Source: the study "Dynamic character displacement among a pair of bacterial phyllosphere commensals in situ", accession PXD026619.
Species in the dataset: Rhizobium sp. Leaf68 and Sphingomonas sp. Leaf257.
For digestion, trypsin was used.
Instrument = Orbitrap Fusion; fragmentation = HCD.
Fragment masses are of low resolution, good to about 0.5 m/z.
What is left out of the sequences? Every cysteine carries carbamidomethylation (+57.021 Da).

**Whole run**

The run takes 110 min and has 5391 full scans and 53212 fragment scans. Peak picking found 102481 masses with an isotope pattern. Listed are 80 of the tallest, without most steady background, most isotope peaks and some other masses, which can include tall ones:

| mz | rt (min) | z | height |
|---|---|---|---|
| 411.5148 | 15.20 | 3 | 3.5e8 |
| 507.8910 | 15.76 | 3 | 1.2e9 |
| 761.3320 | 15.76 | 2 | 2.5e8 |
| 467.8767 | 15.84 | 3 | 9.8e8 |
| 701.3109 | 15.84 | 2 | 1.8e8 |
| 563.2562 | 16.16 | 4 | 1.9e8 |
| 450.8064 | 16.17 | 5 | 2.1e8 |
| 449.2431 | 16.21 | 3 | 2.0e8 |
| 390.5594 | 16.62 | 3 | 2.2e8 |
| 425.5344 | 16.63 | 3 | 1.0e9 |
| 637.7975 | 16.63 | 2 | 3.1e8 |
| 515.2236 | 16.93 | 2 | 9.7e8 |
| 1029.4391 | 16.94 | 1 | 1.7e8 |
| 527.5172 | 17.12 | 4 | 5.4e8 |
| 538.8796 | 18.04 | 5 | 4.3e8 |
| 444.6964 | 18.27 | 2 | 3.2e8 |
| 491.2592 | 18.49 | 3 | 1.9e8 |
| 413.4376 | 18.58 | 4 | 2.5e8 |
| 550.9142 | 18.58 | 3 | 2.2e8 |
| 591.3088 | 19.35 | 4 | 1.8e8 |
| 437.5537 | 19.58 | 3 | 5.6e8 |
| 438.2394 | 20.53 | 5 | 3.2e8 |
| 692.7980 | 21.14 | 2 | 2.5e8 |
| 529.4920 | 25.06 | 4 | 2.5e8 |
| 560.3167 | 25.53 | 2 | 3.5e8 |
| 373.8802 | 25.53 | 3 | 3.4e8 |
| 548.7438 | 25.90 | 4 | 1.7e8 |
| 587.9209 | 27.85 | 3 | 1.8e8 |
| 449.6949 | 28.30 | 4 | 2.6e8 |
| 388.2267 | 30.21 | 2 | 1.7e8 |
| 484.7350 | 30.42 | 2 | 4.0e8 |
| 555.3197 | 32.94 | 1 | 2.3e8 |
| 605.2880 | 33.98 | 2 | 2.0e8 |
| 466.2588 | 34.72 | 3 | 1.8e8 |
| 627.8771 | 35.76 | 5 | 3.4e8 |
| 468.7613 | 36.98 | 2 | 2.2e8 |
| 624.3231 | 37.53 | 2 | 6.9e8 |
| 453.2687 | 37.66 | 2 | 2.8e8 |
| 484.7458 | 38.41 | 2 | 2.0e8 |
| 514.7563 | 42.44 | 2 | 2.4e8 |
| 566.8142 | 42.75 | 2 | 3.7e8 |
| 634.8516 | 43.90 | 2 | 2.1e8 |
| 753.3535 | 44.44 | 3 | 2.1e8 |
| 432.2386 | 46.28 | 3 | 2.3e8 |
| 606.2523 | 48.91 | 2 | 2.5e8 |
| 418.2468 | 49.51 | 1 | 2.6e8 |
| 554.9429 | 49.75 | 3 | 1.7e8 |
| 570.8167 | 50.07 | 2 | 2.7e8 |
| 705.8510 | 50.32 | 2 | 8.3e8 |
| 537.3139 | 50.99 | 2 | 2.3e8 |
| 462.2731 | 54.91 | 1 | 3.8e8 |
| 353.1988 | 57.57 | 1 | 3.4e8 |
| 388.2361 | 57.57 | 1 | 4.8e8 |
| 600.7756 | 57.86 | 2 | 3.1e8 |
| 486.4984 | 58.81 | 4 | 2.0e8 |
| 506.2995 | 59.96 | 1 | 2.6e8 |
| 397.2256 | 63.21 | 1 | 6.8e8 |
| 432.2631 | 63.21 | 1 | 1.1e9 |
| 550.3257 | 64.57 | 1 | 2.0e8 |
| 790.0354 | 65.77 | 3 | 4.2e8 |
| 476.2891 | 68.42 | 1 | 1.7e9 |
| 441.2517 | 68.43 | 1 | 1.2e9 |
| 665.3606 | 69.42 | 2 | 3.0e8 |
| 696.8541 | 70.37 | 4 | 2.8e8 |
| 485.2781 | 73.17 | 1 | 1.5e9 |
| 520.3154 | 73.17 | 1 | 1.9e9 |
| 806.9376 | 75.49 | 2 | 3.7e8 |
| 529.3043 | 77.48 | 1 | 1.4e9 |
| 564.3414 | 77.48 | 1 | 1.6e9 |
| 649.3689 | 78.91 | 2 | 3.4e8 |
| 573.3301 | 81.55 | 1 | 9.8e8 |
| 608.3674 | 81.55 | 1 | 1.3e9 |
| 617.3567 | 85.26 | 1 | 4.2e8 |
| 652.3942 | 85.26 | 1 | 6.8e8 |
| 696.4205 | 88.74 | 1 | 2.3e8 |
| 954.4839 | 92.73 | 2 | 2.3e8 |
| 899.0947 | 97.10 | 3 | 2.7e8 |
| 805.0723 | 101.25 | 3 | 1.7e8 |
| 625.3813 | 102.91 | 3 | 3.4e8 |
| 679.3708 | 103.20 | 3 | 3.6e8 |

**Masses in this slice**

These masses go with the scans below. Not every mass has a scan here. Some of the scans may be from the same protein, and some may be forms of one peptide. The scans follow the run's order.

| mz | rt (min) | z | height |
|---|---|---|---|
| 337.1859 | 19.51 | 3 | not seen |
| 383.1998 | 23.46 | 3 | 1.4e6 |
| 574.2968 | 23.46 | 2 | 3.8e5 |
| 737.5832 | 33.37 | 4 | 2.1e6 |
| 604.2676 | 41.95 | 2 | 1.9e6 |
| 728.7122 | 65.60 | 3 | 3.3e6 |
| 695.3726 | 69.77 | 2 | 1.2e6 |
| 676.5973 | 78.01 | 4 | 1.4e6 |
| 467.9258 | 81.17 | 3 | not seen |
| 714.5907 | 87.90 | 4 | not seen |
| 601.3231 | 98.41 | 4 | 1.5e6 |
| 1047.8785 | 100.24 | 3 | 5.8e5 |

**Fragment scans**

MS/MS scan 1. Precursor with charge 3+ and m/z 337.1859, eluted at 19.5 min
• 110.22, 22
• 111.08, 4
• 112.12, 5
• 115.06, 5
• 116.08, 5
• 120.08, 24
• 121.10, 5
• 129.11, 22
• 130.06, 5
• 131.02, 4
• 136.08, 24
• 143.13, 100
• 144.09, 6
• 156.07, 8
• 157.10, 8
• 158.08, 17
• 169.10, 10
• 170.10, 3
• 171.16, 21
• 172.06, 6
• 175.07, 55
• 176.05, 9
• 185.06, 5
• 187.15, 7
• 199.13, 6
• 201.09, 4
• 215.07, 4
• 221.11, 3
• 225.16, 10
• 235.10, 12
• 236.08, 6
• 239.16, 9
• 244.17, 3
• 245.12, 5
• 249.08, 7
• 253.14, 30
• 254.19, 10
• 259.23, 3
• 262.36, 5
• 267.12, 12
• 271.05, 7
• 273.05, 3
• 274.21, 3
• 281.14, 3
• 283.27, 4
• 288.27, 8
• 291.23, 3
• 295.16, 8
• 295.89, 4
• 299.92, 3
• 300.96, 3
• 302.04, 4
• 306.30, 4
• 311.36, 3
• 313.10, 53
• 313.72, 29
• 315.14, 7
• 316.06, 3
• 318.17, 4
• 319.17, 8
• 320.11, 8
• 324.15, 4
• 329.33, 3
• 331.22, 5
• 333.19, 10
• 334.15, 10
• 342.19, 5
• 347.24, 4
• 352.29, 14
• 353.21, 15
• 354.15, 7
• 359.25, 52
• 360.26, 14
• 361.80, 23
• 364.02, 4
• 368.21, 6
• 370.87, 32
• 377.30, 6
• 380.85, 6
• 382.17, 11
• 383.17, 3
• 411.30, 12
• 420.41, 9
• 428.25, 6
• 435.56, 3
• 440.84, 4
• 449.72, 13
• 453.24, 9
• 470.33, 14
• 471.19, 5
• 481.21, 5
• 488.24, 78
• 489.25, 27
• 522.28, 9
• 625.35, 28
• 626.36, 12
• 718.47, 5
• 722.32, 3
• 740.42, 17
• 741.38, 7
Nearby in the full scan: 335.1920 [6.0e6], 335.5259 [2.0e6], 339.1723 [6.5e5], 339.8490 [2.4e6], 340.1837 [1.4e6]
Interpreted peaks: 175.07 y1 +R, 288.27 y2 +L, 359.25 y3 +A, 488.24 y4 +E, 625.35 y5 +H, 313.10 y5^2, 740.42 y6 +D, 370.87 y6^2, 420.41 y7^2 +V, 171.16 b2 +AV, 522.28 b5 +VDH, 722.32 b7 +EA, 157.10 y1-H2O, 158.08 y1-NH3, 143.13 a2, 361.80 b7^2 or y6-H2O^2, 110.22 imm(H), 360.26 y3 iso1, 489.25 y4 iso1, 626.36 y5 iso1, 741.38 y6 iso1
Leading candidate: AVVDHEALR
Probability: 99%
Protein: Glycoside hydrolase family 43 protein (N4G62_09265, A0ABU5LQL2, Sphingomonas sanguinis)

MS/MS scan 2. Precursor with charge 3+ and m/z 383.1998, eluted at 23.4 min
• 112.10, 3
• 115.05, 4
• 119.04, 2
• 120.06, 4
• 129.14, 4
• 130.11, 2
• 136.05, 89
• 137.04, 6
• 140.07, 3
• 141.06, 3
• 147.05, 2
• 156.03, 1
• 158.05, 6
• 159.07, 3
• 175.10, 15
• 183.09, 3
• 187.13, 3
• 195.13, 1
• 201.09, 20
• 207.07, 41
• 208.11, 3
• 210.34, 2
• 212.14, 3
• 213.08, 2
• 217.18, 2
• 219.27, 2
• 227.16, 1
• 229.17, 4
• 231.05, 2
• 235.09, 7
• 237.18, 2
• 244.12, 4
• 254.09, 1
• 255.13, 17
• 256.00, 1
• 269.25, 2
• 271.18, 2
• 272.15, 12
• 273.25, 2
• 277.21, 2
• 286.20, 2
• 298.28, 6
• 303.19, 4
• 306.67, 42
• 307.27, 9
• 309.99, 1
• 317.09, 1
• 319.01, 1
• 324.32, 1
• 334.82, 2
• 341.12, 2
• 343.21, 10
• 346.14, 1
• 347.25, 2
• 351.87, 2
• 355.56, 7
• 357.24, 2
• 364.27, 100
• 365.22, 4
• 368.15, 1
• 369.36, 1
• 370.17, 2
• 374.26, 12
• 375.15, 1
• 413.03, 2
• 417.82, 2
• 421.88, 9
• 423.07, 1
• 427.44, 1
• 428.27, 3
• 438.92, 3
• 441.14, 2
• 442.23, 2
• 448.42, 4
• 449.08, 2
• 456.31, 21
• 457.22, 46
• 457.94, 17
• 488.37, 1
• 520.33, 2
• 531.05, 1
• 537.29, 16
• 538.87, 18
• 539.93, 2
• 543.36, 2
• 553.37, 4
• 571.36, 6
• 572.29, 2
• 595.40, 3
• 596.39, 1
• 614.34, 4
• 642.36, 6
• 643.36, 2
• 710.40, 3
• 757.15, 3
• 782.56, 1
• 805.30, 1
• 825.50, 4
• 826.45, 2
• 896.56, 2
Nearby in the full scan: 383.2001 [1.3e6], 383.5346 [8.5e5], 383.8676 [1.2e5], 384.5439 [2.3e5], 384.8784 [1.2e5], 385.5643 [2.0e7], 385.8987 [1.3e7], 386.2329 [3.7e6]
Interpreted peaks: 175.10 y1 +R, 272.15 y2 +P, 343.21 y3 +A, 456.31 y4 +L, 306.67 y5^2 +R, 364.27 y6^2 +D, 421.88 y7^2 +D, 457.22 y8^2 +A, 538.87 y9^2 +Y, 235.09 b2 +AY, 158.05 y1-NH3, 255.13 y2-NH3, 595.40 y5-NH3, 710.40 y6-NH3, 207.07 a2, 136.05 imm(Y)
Leading candidate: AYADDRLAPR
Probability: 98%
Protein: glutaryl-CoA dehydrogenase (ETF) (N4G62_12880, A0ABU5LSN4, Sphingomonas sanguinis)

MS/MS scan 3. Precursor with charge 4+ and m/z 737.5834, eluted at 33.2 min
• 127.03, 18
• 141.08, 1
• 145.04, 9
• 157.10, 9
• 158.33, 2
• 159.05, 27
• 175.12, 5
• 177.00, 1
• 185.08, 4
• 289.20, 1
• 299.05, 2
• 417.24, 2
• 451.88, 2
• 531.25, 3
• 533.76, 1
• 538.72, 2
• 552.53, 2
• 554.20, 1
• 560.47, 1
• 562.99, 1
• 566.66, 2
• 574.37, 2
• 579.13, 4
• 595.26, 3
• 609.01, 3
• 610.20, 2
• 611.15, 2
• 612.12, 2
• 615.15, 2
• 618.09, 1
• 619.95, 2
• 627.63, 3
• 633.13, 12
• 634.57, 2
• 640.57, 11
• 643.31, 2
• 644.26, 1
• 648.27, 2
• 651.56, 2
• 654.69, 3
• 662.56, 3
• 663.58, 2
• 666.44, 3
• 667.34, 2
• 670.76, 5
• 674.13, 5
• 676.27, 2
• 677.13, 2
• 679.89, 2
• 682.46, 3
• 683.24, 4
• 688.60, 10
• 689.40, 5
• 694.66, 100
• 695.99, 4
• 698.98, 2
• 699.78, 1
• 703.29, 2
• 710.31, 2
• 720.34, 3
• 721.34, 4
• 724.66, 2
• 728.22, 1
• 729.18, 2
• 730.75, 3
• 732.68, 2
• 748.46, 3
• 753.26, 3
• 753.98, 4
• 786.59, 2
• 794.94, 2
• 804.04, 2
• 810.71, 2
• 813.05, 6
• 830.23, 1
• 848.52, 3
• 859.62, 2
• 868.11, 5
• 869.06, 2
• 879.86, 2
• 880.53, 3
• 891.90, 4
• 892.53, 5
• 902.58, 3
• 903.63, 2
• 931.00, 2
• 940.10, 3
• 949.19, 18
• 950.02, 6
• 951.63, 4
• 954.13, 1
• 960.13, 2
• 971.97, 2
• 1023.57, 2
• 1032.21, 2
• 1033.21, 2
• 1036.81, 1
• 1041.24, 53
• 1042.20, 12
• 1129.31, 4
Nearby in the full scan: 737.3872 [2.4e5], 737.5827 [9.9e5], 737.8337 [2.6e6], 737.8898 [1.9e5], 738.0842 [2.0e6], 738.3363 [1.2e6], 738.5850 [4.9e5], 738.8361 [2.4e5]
Interpreted peaks: no ion series assigned
Leading candidate: none found

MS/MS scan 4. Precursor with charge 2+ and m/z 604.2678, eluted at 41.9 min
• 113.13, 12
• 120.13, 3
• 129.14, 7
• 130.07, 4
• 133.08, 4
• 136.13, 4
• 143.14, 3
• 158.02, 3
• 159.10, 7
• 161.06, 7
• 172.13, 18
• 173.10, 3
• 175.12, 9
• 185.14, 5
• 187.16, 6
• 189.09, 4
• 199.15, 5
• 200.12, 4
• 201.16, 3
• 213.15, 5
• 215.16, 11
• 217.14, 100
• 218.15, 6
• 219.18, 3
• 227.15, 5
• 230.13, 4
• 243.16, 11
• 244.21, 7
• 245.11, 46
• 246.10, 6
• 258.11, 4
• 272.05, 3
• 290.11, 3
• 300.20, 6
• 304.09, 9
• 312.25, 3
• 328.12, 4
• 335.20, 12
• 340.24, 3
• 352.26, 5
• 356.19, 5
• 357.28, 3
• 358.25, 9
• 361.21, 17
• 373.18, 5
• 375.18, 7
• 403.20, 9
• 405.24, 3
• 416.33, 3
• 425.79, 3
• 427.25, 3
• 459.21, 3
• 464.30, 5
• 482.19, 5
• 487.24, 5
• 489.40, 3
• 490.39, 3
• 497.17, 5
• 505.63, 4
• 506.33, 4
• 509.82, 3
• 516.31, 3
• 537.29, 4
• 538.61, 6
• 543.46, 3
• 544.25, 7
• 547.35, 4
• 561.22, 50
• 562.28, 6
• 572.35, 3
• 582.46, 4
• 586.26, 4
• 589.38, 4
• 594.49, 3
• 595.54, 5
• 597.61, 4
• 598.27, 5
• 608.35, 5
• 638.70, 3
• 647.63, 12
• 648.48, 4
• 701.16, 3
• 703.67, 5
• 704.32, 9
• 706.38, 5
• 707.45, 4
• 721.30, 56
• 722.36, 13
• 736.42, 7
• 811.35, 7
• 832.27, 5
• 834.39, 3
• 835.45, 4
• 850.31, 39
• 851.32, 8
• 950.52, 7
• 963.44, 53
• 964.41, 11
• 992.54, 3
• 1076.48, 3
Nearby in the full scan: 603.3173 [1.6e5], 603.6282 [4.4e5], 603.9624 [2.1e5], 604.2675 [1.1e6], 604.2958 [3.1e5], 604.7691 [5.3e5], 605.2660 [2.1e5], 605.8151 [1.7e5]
Interpreted peaks: 175.12 y1 +R, 335.20 y2 +C, 464.30 y3 +E, 561.22 y4 +P, 721.30 y5 +C, 361.21 y5^2, 850.31 y6 +E, 963.44 y7 +L, 1076.48 y8 +I, 245.11 b2 +MI, 358.25 b3 +L, 487.24 b4 +E, 544.25 y4-NH3, 704.32 y5-NH3, 227.15 b2-H2O, 340.24 b3-H2O, 217.14 a2, 562.28 y4 iso1, 722.36 y5 iso1, 851.32 y6 iso1, 964.41 y7 iso1
Leading candidate: MILECPECR
Probability: 99%
Protein: Zinc finger/thioredoxin putative domain-containing protein (NS258_03820, A0A147JBH2, Sphingomonas sanguinis)

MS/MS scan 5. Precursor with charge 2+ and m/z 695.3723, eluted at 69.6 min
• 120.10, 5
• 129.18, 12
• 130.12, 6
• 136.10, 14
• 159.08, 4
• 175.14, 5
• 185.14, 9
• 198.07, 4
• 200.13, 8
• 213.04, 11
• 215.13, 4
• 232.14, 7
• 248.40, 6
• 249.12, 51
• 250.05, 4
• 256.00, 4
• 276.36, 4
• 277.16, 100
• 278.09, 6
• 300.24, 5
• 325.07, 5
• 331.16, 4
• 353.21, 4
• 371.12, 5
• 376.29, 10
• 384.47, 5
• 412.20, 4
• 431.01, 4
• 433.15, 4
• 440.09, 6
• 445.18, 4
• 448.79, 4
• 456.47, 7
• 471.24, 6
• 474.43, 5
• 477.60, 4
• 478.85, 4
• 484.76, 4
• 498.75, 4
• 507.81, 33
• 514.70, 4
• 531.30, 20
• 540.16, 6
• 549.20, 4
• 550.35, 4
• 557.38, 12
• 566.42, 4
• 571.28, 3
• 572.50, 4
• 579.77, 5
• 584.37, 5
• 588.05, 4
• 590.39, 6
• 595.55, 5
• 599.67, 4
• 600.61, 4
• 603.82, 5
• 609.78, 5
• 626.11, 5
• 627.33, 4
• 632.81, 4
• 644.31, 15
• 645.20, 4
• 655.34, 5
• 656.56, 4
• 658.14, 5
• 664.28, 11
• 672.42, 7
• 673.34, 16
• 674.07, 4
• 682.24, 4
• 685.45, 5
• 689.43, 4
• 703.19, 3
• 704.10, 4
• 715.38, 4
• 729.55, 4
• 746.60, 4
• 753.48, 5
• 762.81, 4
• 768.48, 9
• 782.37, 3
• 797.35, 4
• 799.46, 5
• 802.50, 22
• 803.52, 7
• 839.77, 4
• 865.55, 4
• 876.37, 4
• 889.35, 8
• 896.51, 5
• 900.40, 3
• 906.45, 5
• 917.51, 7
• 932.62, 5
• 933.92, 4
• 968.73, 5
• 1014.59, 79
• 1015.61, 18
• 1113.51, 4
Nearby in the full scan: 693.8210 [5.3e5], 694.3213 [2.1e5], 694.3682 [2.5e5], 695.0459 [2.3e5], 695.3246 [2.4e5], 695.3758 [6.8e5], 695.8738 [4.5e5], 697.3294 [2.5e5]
Interpreted peaks: 175.14 y1 +R, 232.14 y2 +G, 474.43 y4 +LE, 531.30 y5 +G, 644.31 y6 +I, 715.38 y7 +A, 802.50 y8 +S, 917.51 y9 +D, 1014.59 y10 +P, 507.81 y10^2, 557.38 y11^2 +V, 277.16 b2 +YL, 376.29 b3 +V, 215.13 y2-NH3, 249.12 a2, 645.20 y6 iso1, 803.52 y8 iso1, 1015.61 y10 iso1
Leading candidate: YLVPDSAIGLEGR
Probability: 99%
Protein: Zinc finger/thioredoxin putative domain-containing protein (NS258_03820, A0A147JBH2, Sphingomonas sanguinis)

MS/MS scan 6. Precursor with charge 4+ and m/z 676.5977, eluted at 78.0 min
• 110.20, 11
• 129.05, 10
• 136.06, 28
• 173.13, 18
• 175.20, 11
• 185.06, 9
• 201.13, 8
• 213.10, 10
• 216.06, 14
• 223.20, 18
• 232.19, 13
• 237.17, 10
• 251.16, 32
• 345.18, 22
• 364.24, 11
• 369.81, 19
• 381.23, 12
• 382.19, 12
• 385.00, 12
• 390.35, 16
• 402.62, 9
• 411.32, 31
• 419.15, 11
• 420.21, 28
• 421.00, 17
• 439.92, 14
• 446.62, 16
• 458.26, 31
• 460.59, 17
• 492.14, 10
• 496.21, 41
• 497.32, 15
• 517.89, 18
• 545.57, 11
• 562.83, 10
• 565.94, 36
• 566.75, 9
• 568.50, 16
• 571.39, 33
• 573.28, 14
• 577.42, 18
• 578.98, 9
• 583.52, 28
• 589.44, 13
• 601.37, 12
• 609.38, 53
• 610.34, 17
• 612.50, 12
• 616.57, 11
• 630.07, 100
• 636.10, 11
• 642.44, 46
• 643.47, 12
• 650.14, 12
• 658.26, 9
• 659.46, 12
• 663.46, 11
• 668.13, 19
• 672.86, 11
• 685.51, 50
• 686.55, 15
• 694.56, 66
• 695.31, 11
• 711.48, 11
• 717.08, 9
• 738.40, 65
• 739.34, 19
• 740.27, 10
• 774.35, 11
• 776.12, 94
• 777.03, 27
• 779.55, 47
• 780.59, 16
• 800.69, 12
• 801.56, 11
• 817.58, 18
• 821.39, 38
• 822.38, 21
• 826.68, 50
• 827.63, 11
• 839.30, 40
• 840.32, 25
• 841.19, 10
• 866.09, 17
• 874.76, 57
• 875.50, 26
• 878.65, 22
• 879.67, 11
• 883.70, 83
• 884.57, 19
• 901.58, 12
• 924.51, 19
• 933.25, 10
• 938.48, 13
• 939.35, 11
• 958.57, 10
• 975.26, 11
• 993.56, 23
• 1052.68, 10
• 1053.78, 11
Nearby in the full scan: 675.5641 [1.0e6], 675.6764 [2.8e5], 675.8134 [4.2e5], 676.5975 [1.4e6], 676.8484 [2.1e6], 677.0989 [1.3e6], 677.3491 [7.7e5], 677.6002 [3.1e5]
Interpreted peaks: 175.20 y1 +R, 232.19 y2 +G, 345.18 y3 +L, 458.26 y4 +I, 571.39 y5 +L, 642.44 y6 +A, 779.55 y7 +H, 878.65 y8 +V, 993.56 y9 +D, 565.94 y10^2 +H, 630.07 y12^2 +GA, 694.56 y13^2 +E, 776.12 y14^2 +Y, 826.68 y15^2 +T, 883.70 y16^2 +N, 933.25 y17^2 +V, 251.16 b2 +HL, 382.19 b3 +M, 496.21 b4 +N, 738.40 b6 +LE, 369.81 b6^2, 839.30 b7 +T, 938.48 b8 +V, 577.42 b10^2 +NT, 821.39 b7-H2O, 223.20 a2, 420.21 b7^2 or y12^3, 609.38 b5 or b16^3, 136.06 imm(Y), 497.32 b4 iso1, 643.47 y6 iso1, 739.34 b6 iso1, 780.59 y7 iso1, 840.32 b7 iso1, 879.67 y8 iso1
Leading candidate: HLMNLETVNTYEGAHDVHALILGR
Probability: 99%
Protein: glutaryl-CoA dehydrogenase (ETF) (N4G62_12880, A0ABU5LSN4, Sphingomonas sanguinis)

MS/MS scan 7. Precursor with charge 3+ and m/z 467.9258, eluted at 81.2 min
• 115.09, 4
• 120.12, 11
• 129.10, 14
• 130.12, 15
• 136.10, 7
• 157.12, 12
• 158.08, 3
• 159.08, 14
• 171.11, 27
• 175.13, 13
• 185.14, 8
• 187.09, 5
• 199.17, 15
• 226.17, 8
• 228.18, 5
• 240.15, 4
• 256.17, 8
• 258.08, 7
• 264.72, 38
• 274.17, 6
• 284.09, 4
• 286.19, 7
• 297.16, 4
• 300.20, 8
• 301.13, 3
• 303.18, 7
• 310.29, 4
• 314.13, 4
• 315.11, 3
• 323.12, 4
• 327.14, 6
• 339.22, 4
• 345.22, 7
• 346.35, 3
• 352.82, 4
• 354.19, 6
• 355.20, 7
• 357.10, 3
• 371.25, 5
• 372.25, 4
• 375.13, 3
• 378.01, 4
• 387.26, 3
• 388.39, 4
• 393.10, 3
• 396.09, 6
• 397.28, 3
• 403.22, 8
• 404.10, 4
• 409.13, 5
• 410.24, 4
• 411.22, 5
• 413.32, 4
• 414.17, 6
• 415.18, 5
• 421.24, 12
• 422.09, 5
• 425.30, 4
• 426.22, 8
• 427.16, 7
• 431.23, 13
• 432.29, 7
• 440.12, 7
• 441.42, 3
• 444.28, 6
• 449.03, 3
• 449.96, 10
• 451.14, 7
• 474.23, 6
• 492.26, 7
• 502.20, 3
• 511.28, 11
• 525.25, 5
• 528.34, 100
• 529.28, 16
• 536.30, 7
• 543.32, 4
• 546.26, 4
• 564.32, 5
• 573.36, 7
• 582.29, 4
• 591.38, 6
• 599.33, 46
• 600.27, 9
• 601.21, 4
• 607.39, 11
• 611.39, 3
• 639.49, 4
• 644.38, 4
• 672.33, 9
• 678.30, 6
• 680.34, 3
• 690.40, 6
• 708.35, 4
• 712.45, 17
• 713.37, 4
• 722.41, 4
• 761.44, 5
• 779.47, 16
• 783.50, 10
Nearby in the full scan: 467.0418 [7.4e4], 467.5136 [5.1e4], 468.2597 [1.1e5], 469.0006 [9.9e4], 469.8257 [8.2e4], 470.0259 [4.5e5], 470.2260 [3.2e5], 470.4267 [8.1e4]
Interpreted peaks: 175.13 y1 +R, 303.18 y2 +Q, 431.23 y3 +Q, 528.34 y4 +P, 264.72 y4^2, 599.33 y5 +A, 712.45 y6 +I, 783.50 y7 +A, 199.17 b2 +VV, 690.40 b6, 157.12 y1-H2O, 511.28 y4-NH3, 672.33 b6-H2O, 171.11 a2, 120.12 imm(F), 159.08 imm(W), 529.28 y4 iso1, 600.27 y5 iso1, 713.37 y6 iso1
Leading candidate: VVFSWAIAPQQR
Probability: 99%
Protein: Zinc finger/thioredoxin putative domain-containing protein (NS258_03820, A0A147JBH2, Sphingomonas sanguinis)

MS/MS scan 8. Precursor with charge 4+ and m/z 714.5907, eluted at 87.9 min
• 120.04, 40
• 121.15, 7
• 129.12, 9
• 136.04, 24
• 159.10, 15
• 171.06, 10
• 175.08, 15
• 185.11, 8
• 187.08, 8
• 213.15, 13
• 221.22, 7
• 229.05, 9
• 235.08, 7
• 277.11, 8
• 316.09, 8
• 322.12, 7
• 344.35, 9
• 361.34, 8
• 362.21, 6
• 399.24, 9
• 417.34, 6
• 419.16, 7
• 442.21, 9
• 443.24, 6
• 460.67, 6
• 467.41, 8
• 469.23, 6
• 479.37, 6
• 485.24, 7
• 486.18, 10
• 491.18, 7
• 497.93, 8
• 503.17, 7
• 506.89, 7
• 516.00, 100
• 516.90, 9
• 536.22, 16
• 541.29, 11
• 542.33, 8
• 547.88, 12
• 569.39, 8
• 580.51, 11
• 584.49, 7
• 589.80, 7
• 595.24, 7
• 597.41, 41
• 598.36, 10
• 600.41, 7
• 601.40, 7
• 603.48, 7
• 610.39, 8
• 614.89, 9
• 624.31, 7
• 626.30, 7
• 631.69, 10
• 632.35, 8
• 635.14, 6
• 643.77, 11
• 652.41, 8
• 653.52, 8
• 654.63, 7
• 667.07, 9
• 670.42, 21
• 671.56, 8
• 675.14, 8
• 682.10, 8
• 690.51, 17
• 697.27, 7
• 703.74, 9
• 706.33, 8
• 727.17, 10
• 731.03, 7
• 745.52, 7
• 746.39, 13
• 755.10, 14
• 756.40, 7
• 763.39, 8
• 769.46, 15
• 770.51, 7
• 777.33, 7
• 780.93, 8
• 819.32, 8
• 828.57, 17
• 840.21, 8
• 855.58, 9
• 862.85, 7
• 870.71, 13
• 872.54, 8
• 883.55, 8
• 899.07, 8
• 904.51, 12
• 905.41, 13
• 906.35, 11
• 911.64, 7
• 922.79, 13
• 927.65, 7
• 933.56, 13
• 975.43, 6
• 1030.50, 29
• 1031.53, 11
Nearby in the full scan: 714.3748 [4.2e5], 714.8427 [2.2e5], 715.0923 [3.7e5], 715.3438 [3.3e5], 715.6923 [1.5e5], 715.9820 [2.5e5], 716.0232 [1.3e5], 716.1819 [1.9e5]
Interpreted peaks: 175.08 y1 +R, 399.24 y3 +HS, 536.22 y4 +H, 777.33 y6 +QI, 933.56 y8 +GV, 1030.50 y9 +P, 516.00 y9^2, 597.41 y10^2 +Y, 690.51 y11^2 +W, 755.10 y12^2 +E, 828.57 y13^2 +F, 922.79 y15^2 +ST, 727.17 b6, 840.21 b7 +I, 632.35 y5-NH3, 904.51 b15-H2O^2, 129.12 a2, 819.32 y20^3 or y13-H2O^2, 120.04 imm(F), 136.04 imm(Y), 159.10 imm(W), 1031.53 y9 iso1
Leading candidate: VGEDYYIATSTFEWYPGVQIHHSR
Probability: 99%
Protein: Glycoside hydrolase family 43 protein (N4G62_09265, A0ABU5LQL2, Sphingomonas sanguinis)

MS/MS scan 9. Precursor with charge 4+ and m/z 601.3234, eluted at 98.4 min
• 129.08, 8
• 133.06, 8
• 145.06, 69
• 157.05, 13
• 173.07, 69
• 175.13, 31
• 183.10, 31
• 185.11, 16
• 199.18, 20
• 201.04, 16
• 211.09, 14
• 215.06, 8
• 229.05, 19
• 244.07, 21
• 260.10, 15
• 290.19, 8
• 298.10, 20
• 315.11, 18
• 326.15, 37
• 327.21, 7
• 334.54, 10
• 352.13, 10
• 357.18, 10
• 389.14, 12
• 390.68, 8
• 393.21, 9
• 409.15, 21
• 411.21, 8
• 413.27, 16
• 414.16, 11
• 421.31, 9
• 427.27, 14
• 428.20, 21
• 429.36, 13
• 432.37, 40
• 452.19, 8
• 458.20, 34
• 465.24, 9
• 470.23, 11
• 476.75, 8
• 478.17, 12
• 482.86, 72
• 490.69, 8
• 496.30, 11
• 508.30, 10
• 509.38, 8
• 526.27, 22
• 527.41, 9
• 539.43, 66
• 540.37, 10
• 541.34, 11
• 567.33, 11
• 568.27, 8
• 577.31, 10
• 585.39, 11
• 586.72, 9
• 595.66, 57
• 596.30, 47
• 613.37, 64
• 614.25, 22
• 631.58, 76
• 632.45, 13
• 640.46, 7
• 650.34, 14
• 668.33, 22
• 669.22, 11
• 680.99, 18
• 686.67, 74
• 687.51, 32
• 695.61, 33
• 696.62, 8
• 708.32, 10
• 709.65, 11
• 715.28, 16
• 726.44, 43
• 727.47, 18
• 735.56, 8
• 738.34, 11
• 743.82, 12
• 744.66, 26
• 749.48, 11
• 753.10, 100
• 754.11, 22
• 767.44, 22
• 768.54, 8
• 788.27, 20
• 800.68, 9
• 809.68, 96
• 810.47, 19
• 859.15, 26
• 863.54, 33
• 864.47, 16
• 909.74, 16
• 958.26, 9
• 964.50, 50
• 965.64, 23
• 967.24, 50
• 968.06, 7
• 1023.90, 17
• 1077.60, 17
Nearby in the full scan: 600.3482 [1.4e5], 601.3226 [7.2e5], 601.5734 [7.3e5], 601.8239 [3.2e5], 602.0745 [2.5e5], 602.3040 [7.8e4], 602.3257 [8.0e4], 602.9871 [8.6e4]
Interpreted peaks: 175.13 y1 +R, 290.19 y2 +D, 389.14 y3 +V, 526.27 y4 +H, 613.37 y5 +S, 726.44 y6 +I, 863.54 y7 +H, 432.37 y7^2, 964.50 y8 +T, 482.86 y8^2, 1077.60 y9 +I, 539.43 y9^2, 631.58 y11^2 +AL, 695.61 y12^2 +Q, 753.10 y13^2 +D, 809.68 y14^2 +L, 859.15 y15^2 +V, 909.74 y16^2 +T, 967.24 y17^2 +D, 173.07 b2 +TA, 260.10 b3 +S, 357.18 b4 +P, 470.23 b5 +I, 585.39 b6 +D, 508.30 y4-H2O, 567.33 b6-H2O, 668.33 b7-H2O, 767.44 b8-H2O, 145.06 a2, 527.41 y4 iso1, 614.25 y5 iso1, 669.22 b7-H2O iso1, 727.47 y6 iso1, 768.54 b8-H2O iso1, 864.47 y7 iso1, 965.64 y8 iso1
Leading candidate: TASPIDTVLDQALITHISHVDR
Probability: 99%
Protein: S-methyl-5'-thioadenosine phosphorylase (mtnP, A0ABU5LL80, Sphingomonas sanguinis)

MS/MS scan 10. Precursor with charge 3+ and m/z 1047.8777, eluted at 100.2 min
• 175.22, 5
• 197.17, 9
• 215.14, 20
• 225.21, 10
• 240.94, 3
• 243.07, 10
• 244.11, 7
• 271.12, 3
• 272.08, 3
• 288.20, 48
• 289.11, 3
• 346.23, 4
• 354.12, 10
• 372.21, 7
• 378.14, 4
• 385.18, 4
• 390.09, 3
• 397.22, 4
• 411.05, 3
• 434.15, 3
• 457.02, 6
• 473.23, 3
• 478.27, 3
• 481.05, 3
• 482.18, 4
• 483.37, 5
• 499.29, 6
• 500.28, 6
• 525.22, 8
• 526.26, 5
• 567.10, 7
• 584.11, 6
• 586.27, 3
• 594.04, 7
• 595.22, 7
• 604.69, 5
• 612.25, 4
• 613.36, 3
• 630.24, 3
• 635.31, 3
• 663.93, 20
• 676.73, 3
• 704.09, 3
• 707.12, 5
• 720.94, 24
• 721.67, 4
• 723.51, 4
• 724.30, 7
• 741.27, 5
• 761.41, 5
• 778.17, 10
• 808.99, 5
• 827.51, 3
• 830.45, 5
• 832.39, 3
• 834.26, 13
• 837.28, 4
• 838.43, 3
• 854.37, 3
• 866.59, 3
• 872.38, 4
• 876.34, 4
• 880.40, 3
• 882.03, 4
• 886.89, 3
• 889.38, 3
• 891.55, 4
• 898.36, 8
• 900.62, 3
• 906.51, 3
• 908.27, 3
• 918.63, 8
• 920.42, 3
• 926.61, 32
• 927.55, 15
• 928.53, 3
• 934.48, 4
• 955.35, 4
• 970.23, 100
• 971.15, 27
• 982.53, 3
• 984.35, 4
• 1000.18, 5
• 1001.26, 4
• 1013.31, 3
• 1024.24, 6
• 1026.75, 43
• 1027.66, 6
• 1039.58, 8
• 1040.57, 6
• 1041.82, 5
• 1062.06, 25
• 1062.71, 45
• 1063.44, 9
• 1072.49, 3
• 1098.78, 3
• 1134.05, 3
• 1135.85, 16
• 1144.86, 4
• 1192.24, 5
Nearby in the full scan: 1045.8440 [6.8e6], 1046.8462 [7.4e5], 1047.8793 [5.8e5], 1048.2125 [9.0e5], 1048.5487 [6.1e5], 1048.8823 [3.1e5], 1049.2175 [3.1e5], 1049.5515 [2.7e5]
Interpreted peaks: no ion series assigned
Leading candidate: no peptide assigned

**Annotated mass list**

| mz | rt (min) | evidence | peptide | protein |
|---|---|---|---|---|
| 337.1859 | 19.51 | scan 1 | AVVDHEALR | Glycoside hydrolase family 43 protein (A0ABU5LQL2) |
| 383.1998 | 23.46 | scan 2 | AYADDRLAPR | glutaryl-CoA dehydrogenase (ETF) (A0ABU5LSN4) |
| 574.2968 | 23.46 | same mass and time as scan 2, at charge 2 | AYADDRLAPR | glutaryl-CoA dehydrogenase (ETF) (A0ABU5LSN4) |
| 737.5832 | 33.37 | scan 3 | not assigned | - |
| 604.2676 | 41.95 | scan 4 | MILECPECR | Zinc finger/thioredoxin putative domain-containing protein (A0A147JBH2) |
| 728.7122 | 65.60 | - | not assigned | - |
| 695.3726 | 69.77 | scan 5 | YLVPDSAIGLEGR | Zinc finger/thioredoxin putative domain-containing protein (A0A147JBH2) |
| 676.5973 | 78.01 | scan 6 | HLMNLETVNTYEGAHDVHALILGR | glutaryl-CoA dehydrogenase (ETF) (A0ABU5LSN4) |
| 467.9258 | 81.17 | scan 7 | VVFSWAIAPQQR | Zinc finger/thioredoxin putative domain-containing protein (A0A147JBH2) |
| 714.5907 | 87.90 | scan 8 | VGEDYYIATSTFEWYPGVQIHHSR | Glycoside hydrolase family 43 protein (A0ABU5LQL2) |
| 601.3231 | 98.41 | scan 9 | TASPIDTVLDQALITHISHVDR | mtnP |
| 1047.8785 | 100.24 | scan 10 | not assigned | - |

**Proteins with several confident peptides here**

- Scans 1 and 8: 2 peptides of Glycoside hydrolase family 43 protein (N4G62_09265, A0ABU5LQL2, Sphingomonas sanguinis). These scans cover residues 20-43 and 453-461 of its 529 residues.
- Scans 2 and 6: 2 peptides of glutaryl-CoA dehydrogenase (ETF) (N4G62_12880, A0ABU5LSN4, Sphingomonas sanguinis). These scans cover residues 32-41 and 363-386 of its 394 residues.
- Scans 4, 5 and 7: 3 peptides of Zinc finger/thioredoxin putative domain-containing protein (NS258_03820, A0A147JBH2, Sphingomonas sanguinis). These scans cover residues 1-9, 12-24 and 202-213 of its 249 residues.